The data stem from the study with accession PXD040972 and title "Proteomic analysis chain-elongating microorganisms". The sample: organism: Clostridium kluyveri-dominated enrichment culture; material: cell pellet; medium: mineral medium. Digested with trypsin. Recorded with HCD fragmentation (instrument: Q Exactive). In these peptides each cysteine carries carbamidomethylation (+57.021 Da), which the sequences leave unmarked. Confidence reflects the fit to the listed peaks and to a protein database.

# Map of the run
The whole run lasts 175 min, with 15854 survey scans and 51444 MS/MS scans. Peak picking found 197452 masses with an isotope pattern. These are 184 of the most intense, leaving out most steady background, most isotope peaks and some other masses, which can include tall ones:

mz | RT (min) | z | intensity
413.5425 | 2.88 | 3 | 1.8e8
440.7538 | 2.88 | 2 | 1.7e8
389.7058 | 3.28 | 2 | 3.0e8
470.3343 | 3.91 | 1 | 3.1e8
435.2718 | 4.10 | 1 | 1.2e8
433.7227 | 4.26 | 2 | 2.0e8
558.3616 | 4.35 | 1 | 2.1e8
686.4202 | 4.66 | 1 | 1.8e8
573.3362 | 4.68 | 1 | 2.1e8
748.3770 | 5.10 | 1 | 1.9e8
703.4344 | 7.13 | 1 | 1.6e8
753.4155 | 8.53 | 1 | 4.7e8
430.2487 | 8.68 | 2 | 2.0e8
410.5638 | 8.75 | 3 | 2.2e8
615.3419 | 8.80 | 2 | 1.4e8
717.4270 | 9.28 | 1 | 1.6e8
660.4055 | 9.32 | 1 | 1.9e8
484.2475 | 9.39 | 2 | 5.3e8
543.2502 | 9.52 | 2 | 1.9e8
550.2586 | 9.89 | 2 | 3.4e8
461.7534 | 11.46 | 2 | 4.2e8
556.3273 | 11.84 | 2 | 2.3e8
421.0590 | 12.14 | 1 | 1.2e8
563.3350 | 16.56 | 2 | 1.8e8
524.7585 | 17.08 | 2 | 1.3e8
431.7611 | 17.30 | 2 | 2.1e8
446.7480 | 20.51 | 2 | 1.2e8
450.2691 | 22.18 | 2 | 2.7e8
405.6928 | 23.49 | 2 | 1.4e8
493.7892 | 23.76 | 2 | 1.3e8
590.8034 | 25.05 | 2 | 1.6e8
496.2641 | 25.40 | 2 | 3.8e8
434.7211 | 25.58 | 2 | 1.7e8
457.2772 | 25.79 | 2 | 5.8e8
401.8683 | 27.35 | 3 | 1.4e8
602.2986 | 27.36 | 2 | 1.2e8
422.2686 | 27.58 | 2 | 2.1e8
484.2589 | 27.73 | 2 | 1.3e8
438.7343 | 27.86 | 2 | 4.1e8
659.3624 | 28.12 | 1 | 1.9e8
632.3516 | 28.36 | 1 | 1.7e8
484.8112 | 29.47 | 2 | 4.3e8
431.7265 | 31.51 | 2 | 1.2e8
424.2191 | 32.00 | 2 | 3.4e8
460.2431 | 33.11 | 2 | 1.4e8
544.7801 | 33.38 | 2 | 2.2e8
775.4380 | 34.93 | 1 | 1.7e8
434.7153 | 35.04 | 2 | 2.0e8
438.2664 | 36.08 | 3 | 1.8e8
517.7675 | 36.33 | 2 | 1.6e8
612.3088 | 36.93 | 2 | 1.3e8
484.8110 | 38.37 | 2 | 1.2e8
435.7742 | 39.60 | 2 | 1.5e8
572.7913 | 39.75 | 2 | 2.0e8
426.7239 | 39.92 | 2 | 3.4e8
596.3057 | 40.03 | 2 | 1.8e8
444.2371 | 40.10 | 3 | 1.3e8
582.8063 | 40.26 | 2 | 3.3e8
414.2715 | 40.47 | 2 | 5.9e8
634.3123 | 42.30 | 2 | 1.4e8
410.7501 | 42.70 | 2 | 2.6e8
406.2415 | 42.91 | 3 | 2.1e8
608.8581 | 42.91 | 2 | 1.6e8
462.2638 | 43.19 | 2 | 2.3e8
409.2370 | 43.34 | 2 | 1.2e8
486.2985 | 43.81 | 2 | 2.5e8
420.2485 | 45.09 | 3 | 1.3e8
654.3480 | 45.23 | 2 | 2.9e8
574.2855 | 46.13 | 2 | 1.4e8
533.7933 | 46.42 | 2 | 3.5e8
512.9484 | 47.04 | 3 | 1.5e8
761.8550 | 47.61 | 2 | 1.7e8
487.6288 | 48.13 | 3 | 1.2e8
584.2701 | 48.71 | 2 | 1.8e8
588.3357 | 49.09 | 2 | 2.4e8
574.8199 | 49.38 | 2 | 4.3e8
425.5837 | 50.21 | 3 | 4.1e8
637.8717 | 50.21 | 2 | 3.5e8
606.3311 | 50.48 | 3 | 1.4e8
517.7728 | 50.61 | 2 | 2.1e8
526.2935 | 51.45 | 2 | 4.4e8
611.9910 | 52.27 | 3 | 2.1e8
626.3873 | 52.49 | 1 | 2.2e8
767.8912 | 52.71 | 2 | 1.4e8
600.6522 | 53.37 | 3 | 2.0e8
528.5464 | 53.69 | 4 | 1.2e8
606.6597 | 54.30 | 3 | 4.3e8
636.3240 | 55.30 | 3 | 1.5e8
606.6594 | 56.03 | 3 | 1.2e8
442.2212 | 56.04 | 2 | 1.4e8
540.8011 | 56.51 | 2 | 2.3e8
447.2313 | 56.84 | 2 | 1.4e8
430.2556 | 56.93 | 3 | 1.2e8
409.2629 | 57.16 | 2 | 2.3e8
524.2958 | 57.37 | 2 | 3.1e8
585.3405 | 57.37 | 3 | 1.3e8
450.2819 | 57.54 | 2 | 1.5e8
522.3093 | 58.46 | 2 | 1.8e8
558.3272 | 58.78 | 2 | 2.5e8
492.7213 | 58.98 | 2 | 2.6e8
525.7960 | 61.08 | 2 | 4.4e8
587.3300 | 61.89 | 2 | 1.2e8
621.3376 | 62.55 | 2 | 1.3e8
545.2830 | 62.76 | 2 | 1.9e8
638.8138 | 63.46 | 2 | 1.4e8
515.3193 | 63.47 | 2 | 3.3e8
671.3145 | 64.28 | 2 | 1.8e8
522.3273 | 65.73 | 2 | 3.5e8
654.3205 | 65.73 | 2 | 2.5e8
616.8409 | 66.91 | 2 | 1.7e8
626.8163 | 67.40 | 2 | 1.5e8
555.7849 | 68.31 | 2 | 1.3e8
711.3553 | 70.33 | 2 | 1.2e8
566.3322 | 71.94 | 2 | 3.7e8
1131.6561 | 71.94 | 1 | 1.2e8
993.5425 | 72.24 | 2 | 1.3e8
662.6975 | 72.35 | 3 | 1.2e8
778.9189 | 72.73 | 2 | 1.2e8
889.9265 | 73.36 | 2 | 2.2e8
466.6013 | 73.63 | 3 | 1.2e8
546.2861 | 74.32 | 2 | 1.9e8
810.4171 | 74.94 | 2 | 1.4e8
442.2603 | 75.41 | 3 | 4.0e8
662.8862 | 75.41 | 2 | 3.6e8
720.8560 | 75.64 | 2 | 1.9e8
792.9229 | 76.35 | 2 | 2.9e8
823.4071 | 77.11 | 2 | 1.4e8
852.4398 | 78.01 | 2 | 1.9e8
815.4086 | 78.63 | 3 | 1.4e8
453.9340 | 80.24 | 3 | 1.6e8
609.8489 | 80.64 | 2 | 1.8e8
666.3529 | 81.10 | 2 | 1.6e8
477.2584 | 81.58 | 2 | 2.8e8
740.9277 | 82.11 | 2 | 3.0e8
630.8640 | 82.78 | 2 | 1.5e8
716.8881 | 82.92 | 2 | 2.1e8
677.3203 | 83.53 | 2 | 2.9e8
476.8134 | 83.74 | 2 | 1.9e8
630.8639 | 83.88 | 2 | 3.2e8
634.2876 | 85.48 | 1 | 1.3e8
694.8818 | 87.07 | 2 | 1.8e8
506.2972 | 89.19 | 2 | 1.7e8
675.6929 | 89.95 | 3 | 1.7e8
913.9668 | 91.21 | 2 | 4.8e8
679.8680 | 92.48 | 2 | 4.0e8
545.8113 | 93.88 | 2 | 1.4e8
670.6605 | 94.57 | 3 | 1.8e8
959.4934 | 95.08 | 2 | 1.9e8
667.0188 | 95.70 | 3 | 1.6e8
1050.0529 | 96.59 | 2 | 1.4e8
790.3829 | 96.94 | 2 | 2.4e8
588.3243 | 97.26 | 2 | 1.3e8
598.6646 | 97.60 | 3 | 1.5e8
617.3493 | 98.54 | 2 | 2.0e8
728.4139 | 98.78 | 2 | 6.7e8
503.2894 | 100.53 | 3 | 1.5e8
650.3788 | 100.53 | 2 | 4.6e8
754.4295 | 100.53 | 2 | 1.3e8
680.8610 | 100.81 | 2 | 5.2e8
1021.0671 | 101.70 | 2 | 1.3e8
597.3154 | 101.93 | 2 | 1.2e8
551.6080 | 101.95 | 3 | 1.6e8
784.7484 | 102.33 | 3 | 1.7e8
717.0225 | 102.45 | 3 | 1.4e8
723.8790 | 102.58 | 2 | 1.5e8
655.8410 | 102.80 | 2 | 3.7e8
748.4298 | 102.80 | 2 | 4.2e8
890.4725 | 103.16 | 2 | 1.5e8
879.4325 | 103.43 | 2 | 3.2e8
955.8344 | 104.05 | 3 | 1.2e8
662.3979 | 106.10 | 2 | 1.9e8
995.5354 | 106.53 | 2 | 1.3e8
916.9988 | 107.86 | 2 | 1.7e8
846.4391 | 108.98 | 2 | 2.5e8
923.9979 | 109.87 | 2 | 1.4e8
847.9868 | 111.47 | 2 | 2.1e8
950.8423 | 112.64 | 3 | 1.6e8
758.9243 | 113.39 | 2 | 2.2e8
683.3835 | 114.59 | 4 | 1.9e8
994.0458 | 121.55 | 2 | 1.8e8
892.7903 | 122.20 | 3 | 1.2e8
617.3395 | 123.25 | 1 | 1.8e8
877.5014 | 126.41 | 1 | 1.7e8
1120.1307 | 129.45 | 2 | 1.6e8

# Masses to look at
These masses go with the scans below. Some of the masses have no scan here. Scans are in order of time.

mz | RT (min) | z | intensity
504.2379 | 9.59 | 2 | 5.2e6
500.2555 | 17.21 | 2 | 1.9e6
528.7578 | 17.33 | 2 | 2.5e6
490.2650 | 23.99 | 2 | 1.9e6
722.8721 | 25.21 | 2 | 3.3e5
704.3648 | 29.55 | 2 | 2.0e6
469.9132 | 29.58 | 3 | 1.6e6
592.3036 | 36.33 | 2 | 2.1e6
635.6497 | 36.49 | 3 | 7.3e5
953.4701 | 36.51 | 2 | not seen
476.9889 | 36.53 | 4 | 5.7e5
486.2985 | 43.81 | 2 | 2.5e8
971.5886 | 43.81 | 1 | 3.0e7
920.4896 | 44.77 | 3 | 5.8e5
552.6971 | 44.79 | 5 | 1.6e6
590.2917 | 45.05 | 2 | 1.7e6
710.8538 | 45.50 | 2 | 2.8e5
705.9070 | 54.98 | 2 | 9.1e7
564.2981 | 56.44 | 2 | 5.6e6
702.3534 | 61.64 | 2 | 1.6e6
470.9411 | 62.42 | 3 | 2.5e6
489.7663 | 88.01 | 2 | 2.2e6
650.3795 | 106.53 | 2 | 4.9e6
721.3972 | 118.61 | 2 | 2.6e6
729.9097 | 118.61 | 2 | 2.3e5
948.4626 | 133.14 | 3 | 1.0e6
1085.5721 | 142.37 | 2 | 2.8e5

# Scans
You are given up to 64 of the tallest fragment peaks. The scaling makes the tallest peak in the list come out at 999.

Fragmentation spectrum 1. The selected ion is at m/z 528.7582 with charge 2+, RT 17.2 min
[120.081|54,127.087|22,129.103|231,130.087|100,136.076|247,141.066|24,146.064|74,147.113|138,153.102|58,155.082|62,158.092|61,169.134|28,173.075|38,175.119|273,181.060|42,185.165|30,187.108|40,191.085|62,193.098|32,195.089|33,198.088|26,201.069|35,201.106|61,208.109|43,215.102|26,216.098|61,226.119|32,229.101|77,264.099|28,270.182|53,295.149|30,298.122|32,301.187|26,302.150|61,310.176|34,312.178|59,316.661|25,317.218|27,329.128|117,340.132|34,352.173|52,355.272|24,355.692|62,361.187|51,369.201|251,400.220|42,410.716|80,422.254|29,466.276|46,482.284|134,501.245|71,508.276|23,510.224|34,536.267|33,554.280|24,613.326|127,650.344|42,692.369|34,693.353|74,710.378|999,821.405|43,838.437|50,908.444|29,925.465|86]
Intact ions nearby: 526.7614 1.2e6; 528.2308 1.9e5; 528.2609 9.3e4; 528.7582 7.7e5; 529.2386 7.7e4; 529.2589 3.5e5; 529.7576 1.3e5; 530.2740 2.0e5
Annotation:
y1 +R 175.12
y2 +H 312.18
y3 +G 369.20
y4 +I 482.28
y5 +M 613.33
y6 +P 710.38
y6^2 355.69
y7 +Q 838.44
y8 +S 925.47
y1-17 158.09
y2-17 295.15
y3-17 352.17
y6-17 693.35
y7-17 821.41
y8-17 908.44
b2-18 201.07
b3-18 329.13
a2 191.09
int. GH 195.09
int. SQ-18 198.09
int. PM-28 201.11
int. SQ 216.10
int. QP 226.12
int. PM 229.10
int. PMIGH 536.27
Peptide: MSQPMIGHR
Est. probability: 99%

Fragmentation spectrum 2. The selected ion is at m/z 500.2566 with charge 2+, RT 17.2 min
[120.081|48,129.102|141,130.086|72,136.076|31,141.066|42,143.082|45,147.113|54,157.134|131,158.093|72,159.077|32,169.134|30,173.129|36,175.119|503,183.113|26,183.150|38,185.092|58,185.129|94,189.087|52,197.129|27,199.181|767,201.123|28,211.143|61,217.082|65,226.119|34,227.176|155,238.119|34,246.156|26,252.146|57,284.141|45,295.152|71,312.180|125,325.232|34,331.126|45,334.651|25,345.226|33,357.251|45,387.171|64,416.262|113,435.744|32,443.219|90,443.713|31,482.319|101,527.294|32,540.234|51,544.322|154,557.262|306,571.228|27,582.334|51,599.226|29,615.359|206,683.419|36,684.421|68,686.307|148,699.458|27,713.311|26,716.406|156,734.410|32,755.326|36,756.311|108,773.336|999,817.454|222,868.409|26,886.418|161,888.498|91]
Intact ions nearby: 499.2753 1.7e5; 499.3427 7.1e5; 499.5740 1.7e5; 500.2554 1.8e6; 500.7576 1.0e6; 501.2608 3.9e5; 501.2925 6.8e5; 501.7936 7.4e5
Annotation:
y1 +R 175.12
y2 +H 312.18
y3 +M 443.22
y4 +N 557.26
y5 +E 686.31
y6 +S 773.34
y6^2 387.17
y7 +L 886.42
y7^2 443.71
b2 +LL 227.18
y1-17 158.09
y2-17 295.15
y4-17 540.23
y5-18^2 334.65
y6-18 755.33
y6-17 756.31
y7-18 868.41
a2 199.18
int. LS-28 173.13
int. LS-18 183.11
int. SE-28 189.09
int. LS 201.12
int. SE 217.08
int. SEN 331.13
Peptide: LLSENMHR
Est. probability: 99%

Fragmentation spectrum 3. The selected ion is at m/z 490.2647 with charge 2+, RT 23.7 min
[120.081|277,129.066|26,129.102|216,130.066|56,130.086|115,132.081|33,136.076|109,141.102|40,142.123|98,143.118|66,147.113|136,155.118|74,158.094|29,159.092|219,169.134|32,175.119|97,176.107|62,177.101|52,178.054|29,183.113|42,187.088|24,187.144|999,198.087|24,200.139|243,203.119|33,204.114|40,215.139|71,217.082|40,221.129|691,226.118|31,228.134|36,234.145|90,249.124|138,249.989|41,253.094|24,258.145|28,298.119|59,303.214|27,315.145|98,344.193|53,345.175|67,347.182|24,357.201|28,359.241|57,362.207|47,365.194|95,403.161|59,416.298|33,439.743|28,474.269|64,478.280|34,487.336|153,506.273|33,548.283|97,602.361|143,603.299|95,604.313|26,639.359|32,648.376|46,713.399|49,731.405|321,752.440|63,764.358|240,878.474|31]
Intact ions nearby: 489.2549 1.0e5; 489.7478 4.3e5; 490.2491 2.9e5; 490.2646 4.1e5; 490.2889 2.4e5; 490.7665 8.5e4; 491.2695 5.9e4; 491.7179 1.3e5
Annotation:
y1 +K 147.11
y2 +R 303.21
y3 +I 416.30
y4 +A 487.34
y5 +D 602.36
y6 +E 731.41
y7 +F 878.47
y7^2 439.74
b2 +TF 249.12
y1-18 129.10
y1-17 130.09
y6-18 713.40
y6-18^2 357.20
a2 221.13
immonium F 120.08
Peptide: TFEDAIRK
Est. probability: 99%

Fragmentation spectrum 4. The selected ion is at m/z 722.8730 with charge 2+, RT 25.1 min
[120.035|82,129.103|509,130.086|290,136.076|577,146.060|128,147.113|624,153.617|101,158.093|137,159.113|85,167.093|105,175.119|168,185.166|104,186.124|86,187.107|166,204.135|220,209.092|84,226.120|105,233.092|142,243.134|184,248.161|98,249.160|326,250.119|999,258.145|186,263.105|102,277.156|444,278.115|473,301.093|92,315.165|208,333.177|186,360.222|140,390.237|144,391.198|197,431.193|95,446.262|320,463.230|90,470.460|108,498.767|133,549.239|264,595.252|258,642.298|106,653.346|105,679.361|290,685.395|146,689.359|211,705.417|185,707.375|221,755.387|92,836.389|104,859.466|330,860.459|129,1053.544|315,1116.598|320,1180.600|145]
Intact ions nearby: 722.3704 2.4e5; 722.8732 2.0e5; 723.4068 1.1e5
Annotation:
y1 +K 147.11
y3 +NV 360.22
y6 +SNQ 689.36
y8 +GI 859.47
y9^2 +H 498.77
y10 +G 1053.54
b2 +NY 278.12
b3 +I 391.20
b6 +GHG 642.30
b7 +I 755.39
y1-18 129.10
y1-17 130.09
b4-17 431.19
a2 250.12
int. GIS 258.15
int. ISN 315.17
immonium Y 136.08
Peptide: NYIGHGISNQNVK at M+1
Est. probability: 99%

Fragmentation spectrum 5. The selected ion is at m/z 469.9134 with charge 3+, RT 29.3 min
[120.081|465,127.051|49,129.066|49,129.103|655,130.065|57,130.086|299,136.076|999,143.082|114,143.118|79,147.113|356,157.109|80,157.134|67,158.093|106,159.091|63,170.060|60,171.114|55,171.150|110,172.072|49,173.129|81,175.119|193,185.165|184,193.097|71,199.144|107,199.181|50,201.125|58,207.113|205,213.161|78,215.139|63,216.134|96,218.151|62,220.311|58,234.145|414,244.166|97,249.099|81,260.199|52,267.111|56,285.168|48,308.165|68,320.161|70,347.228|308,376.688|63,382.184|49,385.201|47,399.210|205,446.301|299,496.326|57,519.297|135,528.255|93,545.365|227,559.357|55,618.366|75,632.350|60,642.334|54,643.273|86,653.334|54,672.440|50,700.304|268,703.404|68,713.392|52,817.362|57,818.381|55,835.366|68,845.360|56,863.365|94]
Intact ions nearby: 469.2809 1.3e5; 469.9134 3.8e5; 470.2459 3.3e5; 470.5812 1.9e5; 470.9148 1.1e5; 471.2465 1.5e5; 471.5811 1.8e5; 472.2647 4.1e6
Annotation:
y1 +K 147.11
y2 +S 234.15
y3 +L 347.23
y4 +V 446.30
y5 +V 545.37
b2 +RQ 285.17
b3 +N 399.21
b4 +E 528.26
b5 +D 643.27
b6 +G 700.30
b7 +Y 863.37
y1-18 129.10
y1-17 130.09
y2-18 216.13
y4-17^2 215.14
b3-17 382.18
b7-18 845.36
a7 835.37
int. VV-28 171.15
int. LS-28 173.13
int. VL-28 185.17
int. VV 199.14
int. LS 201.13
int. VL 213.16
int. GYV 320.16
immonium Y 136.08
Peptide: RQNEDGYVVLSK
Est. probability: 99%

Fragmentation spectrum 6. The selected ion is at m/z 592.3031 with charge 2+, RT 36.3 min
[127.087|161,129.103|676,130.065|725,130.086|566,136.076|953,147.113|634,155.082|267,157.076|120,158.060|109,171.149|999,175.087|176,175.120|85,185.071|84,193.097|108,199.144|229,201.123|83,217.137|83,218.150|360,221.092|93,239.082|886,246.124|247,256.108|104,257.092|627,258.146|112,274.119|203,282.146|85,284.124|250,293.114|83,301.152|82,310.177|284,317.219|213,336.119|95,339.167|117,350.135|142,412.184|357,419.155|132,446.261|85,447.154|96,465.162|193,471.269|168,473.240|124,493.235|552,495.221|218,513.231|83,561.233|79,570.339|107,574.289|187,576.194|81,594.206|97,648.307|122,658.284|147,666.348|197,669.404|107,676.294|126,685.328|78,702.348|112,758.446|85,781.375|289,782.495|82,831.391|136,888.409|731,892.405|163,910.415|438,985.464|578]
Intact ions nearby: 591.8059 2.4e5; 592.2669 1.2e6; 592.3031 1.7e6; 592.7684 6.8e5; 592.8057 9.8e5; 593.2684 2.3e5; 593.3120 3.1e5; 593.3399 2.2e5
Annotation:
y1 +K 147.11
y2 +Y 310.18
y3 +Y 473.24
y4 +T 574.29
y5 +Q 702.35
y6 +E 831.39
y7 +G 888.41
y8 +P 985.46
y8^2 493.24
b2 +VV 199.14
y1-18 129.10
y1-17 130.09
a2 171.15
int. PGE 284.12
int. PGEQ 412.18
int. PGEQT 513.23
int. PGEQTY 676.29
immonium Y 136.08
Peptide: VVPGEQTYYK
Est. probability: 99%

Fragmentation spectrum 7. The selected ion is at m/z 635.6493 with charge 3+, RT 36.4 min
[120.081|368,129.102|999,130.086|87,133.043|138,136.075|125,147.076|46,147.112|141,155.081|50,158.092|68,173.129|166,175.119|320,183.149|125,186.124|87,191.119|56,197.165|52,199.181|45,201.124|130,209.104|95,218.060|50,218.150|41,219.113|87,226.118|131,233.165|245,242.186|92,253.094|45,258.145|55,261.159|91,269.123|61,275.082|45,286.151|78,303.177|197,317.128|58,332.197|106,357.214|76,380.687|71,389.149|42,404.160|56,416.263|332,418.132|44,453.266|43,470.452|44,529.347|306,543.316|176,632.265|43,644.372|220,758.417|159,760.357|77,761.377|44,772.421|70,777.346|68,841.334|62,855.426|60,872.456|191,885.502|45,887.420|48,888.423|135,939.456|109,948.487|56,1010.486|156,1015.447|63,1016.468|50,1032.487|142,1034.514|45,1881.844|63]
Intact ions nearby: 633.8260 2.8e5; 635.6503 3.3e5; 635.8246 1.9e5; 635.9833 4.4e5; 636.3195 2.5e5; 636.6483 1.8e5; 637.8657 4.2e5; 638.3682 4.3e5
Annotation:
y1 +R 175.12
y2 +Q 303.18
y3 +I 416.26
y4 +I 529.35
y5 +D 644.37
y6 +N 758.42
y7 +N 872.46
y8 +C 1032.49
b2 +LK 242.19
b3 +D 357.21
b6 +KCD 760.36
b6^2 380.69
y1-17 158.09
y2-17 286.15
y14-18^2 887.42
int. CDI 389.15
int. DKC 404.16
immonium C(cam) 133.04
Peptide: LKDKCDICNNDIIQR
Est. probability: 98%

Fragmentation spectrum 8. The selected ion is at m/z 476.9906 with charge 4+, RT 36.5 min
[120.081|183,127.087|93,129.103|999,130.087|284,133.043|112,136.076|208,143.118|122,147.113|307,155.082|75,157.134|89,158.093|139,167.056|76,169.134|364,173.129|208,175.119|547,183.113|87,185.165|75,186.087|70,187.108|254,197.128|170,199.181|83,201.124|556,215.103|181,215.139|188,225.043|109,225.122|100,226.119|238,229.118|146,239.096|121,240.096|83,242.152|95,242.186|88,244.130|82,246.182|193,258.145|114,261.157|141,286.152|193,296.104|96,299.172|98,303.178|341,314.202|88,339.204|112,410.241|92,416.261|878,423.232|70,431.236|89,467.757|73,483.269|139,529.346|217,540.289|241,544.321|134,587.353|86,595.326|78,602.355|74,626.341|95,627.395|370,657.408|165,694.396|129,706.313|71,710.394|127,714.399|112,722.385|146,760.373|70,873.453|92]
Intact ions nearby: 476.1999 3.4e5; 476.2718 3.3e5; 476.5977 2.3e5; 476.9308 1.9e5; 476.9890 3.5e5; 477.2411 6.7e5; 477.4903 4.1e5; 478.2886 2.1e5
Same neutral mass as scan 7, in a different charge state and at about the same time. Recurring here: that scan's b2, b6, y1, y2, y3 and y4.
Annotation:
y1 +R 175.12
y2 +Q 303.18
y3 +I 416.26
y4 +I 529.35
b2 +LK 242.19
b6 760.37
b7 +I 873.45
y1-17 158.09
y2-17 286.15
b3-18 339.20
immonium C(cam) 133.04
Peptide: LKDKCDICNNDIIQR
Est. probability: 98%

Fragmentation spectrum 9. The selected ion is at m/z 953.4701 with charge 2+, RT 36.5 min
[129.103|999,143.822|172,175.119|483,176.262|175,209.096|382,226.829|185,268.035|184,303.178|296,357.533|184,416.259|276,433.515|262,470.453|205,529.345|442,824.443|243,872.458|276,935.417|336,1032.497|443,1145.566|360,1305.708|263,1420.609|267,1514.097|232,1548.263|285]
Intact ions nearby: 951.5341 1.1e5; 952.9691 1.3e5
Annotation:
y1 +R 175.12
y2 +Q 303.18
y3 +I 416.26
y4 +I 529.35
y7 +NND 872.46
y8 +C 1032.50
y9 +I 1145.57
y11 +CD 1420.61
Peptide: LKDKCDICNNDIIQR at M+1
Est. probability: 95%

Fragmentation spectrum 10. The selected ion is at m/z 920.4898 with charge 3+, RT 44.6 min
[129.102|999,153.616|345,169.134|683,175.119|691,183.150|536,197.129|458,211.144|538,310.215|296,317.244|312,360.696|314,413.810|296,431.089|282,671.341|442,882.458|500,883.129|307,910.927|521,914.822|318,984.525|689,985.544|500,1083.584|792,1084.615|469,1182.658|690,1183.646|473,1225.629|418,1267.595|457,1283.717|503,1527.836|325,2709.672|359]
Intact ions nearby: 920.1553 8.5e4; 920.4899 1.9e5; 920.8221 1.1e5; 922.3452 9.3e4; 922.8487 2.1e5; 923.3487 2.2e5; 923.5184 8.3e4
Annotation:
y1 +R 175.12
y9 984.53
y10 +V 1083.58
y11 +V 1182.66
y12 +T 1283.72
b2 +IP 211.14
b3 +V 310.22
b8 882.46
a2 183.15
Peptide: IPVSEEQVNVDKHTVVTGEVSAHKR at M+1
Est. probability: 85%

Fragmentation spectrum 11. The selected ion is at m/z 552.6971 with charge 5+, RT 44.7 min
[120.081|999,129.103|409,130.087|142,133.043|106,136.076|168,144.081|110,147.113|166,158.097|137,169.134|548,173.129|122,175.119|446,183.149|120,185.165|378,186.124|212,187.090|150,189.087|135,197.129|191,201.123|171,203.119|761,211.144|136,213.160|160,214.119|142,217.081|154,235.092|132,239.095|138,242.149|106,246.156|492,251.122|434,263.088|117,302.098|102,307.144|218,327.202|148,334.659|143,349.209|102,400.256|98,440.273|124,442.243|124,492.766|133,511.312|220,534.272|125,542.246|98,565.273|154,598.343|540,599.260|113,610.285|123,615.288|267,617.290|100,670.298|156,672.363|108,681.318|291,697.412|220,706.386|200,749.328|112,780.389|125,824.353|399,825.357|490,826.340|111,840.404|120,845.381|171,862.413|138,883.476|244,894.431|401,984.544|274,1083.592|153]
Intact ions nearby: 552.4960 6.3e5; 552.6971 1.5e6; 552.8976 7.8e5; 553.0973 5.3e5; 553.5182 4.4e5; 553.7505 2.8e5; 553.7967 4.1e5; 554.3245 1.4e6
Annotation:
y1 +R 175.12
y3 +HK 440.27
y4 +A 511.31
y5 +S 598.34
y6 +V 697.41
y6^2 349.21
y8 +GE 883.48
y8^2 442.24
y9^2 +T 492.77
y10 +V 1083.59
b2 +IP 211.14
b14-17^2 780.39
a2 183.15
Peptide: IPVSEEQVNVDKHTVVTGEVSAHKR at M+1
Est. probability: 85%

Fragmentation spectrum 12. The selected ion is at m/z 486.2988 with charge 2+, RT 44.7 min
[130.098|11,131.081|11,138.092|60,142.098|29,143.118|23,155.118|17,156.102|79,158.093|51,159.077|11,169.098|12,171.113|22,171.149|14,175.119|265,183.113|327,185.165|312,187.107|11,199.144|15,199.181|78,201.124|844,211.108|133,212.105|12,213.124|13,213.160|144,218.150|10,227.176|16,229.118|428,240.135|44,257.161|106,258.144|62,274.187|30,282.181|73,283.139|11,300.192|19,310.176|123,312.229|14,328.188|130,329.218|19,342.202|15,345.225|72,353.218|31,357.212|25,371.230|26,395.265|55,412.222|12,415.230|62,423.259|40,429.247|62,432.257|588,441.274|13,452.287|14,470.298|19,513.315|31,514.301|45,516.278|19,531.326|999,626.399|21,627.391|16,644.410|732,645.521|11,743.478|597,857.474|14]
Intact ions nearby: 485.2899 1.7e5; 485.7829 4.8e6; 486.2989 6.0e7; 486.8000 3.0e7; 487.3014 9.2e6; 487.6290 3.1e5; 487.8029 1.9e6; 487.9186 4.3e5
Annotation:
y1 +R 175.12
y2 +V 274.19
y3 +A 345.23
y4 +S 432.26
y5 +V 531.33
y6 +I 644.41
y7 +V 743.48
b2 +EV 229.12
b3 +V 328.19
b4 +I 441.27
y1-17 158.09
y2-17 257.16
y4-17 415.23
y5-18 513.32
y5-17 514.30
y6-18 626.40
b2-18 211.11
b3-18 310.18
b4-18 423.26
a2 201.12
a3 300.19
int. SA-28 131.08
int. AV-28 143.12
int. SA 159.08
int. VS-18 169.10
int. AV 171.11
int. VV-28 171.15
int. VI-28 185.17
int. VS 187.11
int. VV 199.14
int. VI 213.16
int. VSA-18 240.14
int. VSA 258.14
int. VVI 312.23
int. VSAV 357.21
int. IVSA 371.23
Peptide: EVVIVSAVR
Est. probability: 99%

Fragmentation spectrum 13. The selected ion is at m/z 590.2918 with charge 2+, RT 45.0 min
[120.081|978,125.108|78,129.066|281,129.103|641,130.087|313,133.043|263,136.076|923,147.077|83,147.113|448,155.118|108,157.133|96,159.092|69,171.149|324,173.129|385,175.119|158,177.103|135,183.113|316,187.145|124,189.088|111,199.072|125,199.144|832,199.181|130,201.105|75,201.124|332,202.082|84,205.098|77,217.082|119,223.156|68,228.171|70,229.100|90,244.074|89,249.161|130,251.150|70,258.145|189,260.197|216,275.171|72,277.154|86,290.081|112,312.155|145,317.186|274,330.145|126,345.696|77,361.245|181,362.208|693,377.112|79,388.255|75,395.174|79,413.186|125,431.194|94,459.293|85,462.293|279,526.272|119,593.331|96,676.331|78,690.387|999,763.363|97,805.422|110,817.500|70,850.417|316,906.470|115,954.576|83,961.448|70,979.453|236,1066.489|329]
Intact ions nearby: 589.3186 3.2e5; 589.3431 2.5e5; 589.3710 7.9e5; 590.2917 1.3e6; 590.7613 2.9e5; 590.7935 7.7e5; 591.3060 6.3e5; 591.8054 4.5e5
Annotation:
y1 +K 147.11
y2 +L 260.20
y3 +T 361.25
y4 +T 462.29
y5 +M 593.33
y6 +P 690.39
y6^2 345.70
y7 +C 850.42
y8 +E 979.45
y9 +S 1066.49
b2 +LS 201.12
y1-18 129.10
y1-17 130.09
y8-18 961.45
b2-18 183.11
b3-18 312.16
a2 173.13
int. PMT 330.15
int. SEC 377.11
int. PMTT 431.19
immonium C(cam) 133.04
Peptide: LSECPMTTLK
Est. probability: 99%

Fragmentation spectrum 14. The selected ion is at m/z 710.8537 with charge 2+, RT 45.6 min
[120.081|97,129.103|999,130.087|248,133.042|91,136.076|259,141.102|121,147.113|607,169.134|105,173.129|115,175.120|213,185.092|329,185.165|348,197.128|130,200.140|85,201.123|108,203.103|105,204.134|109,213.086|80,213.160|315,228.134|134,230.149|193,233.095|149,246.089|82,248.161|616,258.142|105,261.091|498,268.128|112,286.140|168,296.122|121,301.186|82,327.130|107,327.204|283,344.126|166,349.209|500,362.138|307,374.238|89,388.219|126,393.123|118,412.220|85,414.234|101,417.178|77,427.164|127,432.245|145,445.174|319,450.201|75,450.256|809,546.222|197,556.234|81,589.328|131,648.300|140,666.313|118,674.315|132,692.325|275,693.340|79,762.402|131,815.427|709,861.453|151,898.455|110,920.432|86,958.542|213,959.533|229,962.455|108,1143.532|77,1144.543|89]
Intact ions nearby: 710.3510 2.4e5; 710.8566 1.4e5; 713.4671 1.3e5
Annotation:
y1 +K 147.11
y3 +NI 374.24
y5 +SQ 589.33
y7 +PE 815.43
y8 +M(+15.99) 962.46
b2 +VL 213.16
b3 +N 327.20
y1-18 129.10
y1-17 130.09
a2 185.17
int. PESQN 556.23
Peptide: VLNMM(+15.99)PESQNIK at M+1
Est. probability: 95%
Next best: VLNM(+15.99)MPESQNIK at M+1 - 5%
The site of the modification is ambiguous.

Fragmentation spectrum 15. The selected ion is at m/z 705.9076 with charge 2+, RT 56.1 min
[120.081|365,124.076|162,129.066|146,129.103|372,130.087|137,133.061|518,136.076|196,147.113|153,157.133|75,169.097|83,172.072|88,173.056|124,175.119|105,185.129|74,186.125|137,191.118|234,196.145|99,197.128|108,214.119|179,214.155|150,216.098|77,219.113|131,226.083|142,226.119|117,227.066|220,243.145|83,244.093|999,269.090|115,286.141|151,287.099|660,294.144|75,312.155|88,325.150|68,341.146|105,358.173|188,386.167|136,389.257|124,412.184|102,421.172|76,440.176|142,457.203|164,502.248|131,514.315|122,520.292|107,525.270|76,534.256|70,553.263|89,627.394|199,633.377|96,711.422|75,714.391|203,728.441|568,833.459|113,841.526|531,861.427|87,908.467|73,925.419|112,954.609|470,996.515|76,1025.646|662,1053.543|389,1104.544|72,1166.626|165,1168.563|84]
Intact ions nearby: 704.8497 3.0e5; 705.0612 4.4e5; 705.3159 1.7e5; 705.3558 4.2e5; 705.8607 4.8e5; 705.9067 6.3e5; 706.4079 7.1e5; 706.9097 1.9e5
Annotation:
y1 +K 147.11
y4 +NRP 514.32
y5 +L 627.39
y6 +T 728.44
y7 +I 841.53
y8 +L 954.61
y9 +A 1025.65
b2 +DG 173.06
b3 +N 287.10
b4 +V 386.17
b5 +A 457.20
y1-18 129.10
y1-17 130.09
y6-17 711.42
b3-18 269.09
b5-17 440.18
b6-17 553.26
a4 358.17
Peptide: DGNVALITLNRPK
Est. probability: 75%

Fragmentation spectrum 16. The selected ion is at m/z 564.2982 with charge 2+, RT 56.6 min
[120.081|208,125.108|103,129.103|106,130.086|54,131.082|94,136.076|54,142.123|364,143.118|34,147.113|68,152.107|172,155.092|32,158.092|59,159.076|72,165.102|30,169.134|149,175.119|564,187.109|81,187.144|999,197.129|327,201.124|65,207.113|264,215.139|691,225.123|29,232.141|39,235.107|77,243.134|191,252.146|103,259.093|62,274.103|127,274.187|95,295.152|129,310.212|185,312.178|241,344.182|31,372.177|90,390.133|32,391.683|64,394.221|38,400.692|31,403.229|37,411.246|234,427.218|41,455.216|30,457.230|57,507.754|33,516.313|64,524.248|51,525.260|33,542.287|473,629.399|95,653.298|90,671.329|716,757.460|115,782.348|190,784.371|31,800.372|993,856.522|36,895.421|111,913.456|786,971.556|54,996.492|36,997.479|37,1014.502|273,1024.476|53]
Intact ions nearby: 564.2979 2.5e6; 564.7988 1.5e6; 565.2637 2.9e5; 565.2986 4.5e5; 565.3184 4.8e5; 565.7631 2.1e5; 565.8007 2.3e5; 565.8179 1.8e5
Annotation:
y1 +R 175.12
y2 +H 312.18
y3 +V 411.25
y4 +M 542.29
y5 +E 671.33
y6 +E 800.37
y6^2 400.69
y7 +I 913.46
y7^2 457.23
y8 +T 1014.50
y8^2 507.75
b2 +LT 215.14
y1-17 158.09
y2-17 295.15
y3-17 394.22
y4-17 525.26
y6-18^2 391.68
y8-18 996.49
y8-17 997.48
b2-18 197.13
b3-18 310.21
a2 187.14
int. IE-18 225.12
int. IE 243.13
int. EE 259.09
int. TIE 344.18
int. IEE 372.18
int. EEM 390.13
Peptide: LTIEEMVHR
Est. probability: 99%

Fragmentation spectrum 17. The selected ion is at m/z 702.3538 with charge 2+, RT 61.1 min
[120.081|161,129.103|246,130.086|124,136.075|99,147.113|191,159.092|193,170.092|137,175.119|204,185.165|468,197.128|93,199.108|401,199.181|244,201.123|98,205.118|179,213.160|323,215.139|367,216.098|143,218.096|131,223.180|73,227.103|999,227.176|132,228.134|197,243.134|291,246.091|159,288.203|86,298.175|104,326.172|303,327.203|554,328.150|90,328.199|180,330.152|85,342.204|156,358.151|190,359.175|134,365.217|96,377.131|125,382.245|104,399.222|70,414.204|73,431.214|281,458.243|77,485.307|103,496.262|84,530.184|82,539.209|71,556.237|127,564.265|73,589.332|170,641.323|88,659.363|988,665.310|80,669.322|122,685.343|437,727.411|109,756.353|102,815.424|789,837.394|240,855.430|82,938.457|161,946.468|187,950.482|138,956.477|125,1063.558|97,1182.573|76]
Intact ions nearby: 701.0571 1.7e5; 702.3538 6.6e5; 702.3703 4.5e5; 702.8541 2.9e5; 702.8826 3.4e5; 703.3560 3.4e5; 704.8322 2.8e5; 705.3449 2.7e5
Annotation:
y1 +K 147.11
y5 589.33
y7 +PE 815.42
y8 +M 946.47
b2 +VL 213.16
b3 +N 327.20
b4 +M 458.24
y1-18 129.10
y1-17 130.09
a2 185.17
int. LNM 359.18
int. NMM 377.13
int. PESQN 556.24
int. PESQNI 669.32
Peptide: VLNMMPESQNIK
Est. probability: 99%

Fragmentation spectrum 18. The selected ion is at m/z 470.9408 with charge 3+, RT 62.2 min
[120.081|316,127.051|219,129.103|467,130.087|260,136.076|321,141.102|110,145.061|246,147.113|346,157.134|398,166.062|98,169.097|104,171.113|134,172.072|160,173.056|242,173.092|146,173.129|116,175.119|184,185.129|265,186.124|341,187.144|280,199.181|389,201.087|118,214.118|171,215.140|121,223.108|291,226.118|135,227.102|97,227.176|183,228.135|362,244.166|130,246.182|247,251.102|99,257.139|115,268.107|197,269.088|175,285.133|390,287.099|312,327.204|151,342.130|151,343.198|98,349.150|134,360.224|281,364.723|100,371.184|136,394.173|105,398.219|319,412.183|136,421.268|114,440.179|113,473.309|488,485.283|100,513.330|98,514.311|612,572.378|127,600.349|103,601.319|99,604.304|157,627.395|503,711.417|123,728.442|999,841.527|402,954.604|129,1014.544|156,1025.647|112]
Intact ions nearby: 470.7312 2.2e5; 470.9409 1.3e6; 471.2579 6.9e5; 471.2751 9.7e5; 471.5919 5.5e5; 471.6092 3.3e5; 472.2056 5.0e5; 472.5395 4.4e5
Annotation:
y1 +K 147.11
y2 +P 244.17
y4 +NR 514.31
y5 +L 627.40
y6 +T 728.44
y6^2 364.72
y7 +I 841.53
y7^2 421.27
y8 +L 954.60
y9 +A 1025.65
y9^2 513.33
b2 +DG 173.06
b3 +N 287.10
y1-18 129.10
y1-17 130.09
y6-17 711.42
b3-18 269.09
b5-17 440.18
a2 145.06
int. TLNR 485.28
Peptide: DGNVALITLNRPK
Est. probability: 75%

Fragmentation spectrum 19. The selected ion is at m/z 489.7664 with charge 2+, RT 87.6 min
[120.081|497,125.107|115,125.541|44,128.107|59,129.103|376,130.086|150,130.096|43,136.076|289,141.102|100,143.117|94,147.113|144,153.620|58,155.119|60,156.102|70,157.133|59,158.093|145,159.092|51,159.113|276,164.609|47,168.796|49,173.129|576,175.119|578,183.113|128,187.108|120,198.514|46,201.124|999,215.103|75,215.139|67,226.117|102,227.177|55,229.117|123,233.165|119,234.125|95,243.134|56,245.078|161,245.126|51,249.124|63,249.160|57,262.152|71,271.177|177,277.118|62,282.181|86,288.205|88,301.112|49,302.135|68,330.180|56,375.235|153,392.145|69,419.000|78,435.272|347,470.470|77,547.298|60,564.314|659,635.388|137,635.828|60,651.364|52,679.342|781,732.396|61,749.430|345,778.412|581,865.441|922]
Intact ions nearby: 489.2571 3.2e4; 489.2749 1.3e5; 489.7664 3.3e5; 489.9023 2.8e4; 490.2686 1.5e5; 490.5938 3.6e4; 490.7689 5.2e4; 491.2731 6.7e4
Annotation:
y1 +R 175.12
y2 +L 288.21
y3 +F 435.27
y4 +E 564.31
y5 +D 679.34
y6 +V 778.41
y7 +S 865.44
b2 +LS 201.12
y1-17 158.09
y2-17 271.18
b2-18 183.11
b3-18 282.18
a2 173.13
int. SV-28 159.11
int. SV 187.11
int. VD 215.10
int. DE 245.08
int. EF-28 249.12
int. EF 277.12
int. SVD 302.14
int. DEF 392.15
immonium F 120.08
Peptide: LSVDEFLR
Est. probability: 99%

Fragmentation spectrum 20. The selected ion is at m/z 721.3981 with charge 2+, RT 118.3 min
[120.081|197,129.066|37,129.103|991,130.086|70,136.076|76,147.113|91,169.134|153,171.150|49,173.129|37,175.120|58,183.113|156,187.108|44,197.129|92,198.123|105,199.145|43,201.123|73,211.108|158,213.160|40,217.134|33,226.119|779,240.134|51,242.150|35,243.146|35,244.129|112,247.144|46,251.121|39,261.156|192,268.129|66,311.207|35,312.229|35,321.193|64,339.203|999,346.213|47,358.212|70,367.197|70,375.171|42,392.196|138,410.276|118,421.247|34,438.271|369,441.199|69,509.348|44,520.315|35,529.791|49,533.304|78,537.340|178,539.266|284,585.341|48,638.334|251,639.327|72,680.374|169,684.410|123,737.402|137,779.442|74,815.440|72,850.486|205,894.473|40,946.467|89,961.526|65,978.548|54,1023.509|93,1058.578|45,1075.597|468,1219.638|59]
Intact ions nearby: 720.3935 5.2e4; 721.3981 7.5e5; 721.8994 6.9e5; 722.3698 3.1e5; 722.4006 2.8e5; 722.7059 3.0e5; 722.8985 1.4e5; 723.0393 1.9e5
Annotation:
y1 +K 147.11
y2 +N 261.16
y3 +M 392.20
y4 +F 539.27
y5 +V 638.33
y6 +V 737.40
y7 +L 850.49
y8 +Q 978.55
y9 +P 1075.60
b2 +(-17.03)-QV 211.11
b3 +G 268.13
b4 +V 367.20
y1-18 129.10
y1-17 130.09
y2-18 243.15
y2-17 244.13
y3-17 375.17
y8-17 961.53
y9-17 1058.58
y9-17^2 529.79
a2 183.11
a3 240.13
a4 339.20
int. LVV 312.23
int. VVF 346.21
int. VPQL 438.27
int. PQLVV 537.34
int. PQLVVF 684.41
immonium F 120.08
Peptide: (-17.03)-QVGVPQLVVFMNK
Est. probability: 99%

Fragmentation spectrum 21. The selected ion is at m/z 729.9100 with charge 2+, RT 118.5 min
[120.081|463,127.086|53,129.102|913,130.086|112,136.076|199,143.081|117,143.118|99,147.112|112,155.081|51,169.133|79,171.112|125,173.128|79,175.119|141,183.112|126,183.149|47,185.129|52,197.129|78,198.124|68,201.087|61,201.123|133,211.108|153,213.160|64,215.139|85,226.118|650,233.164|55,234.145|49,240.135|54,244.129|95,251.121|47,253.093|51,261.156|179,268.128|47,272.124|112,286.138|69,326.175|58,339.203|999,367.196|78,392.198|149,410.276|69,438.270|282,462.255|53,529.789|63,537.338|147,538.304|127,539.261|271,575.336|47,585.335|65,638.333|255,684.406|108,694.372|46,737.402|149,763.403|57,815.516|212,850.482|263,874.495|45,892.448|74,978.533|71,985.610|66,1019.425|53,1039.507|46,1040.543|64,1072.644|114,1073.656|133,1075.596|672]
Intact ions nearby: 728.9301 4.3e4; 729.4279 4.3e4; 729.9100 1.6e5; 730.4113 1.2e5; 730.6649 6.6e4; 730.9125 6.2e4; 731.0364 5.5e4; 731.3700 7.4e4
Compared with scan 20, the neutral mass is about 17.02 Da heavier. Shared peaks include that scan's y2, y3, y4, y5, y6, y7, y8 and y9.
Annotation:
y1 +K 147.11
y2 +N 261.16
y3 +M 392.20
y4 +F 539.26
y5 +V 638.33
y6 +V 737.40
y7 +L 850.48
y8 +Q 978.53
y9 +P 1075.60
y9^2 538.30
y1-18 129.10
y1-17 130.09
y2-17 244.13
y9-17^2 529.79
b2-17 211.11
b3-17 268.13
b4-17 367.20
int. PQL 339.20
int. VPQL 438.27
int. PQLVV 537.34
int. PQLVVF 684.41
immonium F 120.08
Peptide: QVGVPQLVVFMNK
Est. probability: 99%

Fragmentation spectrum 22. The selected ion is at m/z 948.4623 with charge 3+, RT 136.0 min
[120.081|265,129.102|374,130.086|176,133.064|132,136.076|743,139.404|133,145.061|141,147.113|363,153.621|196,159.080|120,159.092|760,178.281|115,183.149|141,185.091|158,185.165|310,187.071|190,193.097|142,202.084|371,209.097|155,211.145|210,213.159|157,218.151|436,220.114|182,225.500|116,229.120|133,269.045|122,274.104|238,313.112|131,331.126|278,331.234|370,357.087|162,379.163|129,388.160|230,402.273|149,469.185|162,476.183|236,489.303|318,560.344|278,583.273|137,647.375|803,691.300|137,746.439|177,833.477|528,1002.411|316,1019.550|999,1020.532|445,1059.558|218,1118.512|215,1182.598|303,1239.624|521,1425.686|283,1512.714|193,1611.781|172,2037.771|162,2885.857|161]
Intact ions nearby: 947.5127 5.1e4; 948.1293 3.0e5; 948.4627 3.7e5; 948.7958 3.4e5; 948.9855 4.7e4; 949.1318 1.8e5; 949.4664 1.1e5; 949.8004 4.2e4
Annotation: -
Peptide: no confident match

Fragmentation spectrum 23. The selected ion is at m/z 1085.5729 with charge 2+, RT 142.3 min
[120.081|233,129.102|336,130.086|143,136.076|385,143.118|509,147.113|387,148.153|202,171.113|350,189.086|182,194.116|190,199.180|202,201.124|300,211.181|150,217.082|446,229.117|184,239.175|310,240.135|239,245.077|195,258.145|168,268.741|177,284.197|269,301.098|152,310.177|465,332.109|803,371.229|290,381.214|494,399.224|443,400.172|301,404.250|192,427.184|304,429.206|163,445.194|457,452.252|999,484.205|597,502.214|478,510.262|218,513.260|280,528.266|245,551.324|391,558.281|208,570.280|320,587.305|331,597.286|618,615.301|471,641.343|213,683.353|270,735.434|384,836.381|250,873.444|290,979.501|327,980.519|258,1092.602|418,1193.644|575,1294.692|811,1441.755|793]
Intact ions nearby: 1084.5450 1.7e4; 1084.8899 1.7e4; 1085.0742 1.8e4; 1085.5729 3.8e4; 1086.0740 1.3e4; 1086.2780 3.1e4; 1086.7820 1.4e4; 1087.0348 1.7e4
Annotation: -
Peptide: unassigned

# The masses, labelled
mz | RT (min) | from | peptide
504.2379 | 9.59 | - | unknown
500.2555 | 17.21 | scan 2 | LLSENMHR
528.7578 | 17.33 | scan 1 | MSQPMIGHR
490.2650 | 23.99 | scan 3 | TFEDAIRK
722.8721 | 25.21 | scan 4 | NYIGHGISNQNVK at M+1
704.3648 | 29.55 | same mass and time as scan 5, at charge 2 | RQNEDGYVVLSK
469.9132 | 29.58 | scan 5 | RQNEDGYVVLSK
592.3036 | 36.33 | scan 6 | VVPGEQTYYK
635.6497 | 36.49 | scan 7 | LKDKCDICNNDIIQR
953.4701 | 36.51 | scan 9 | LKDKCDICNNDIIQR at M+1
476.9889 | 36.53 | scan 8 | LKDKCDICNNDIIQR
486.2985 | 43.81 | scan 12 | EVVIVSAVR
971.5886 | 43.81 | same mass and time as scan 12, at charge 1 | EVVIVSAVR
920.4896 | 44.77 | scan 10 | IPVSEEQVNVDKHTVVTGEVSAHKR at M+1
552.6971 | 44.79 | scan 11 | IPVSEEQVNVDKHTVVTGEVSAHKR at M+1
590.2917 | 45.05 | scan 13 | LSECPMTTLK
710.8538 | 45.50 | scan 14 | VLNMM(+15.99)PESQNIK at M+1 (site uncertain)
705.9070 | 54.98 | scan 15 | DGNVALITLNRPK (uncertain)
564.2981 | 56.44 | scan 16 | LTIEEMVHR
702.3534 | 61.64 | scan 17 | VLNMMPESQNIK
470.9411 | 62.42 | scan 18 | DGNVALITLNRPK (uncertain)
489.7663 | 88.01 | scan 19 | LSVDEFLR
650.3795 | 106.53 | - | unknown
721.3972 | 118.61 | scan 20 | (-17.03)-QVGVPQLVVFMNK
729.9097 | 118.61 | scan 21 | QVGVPQLVVFMNK
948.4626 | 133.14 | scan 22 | unknown
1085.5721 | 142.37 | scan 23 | unknown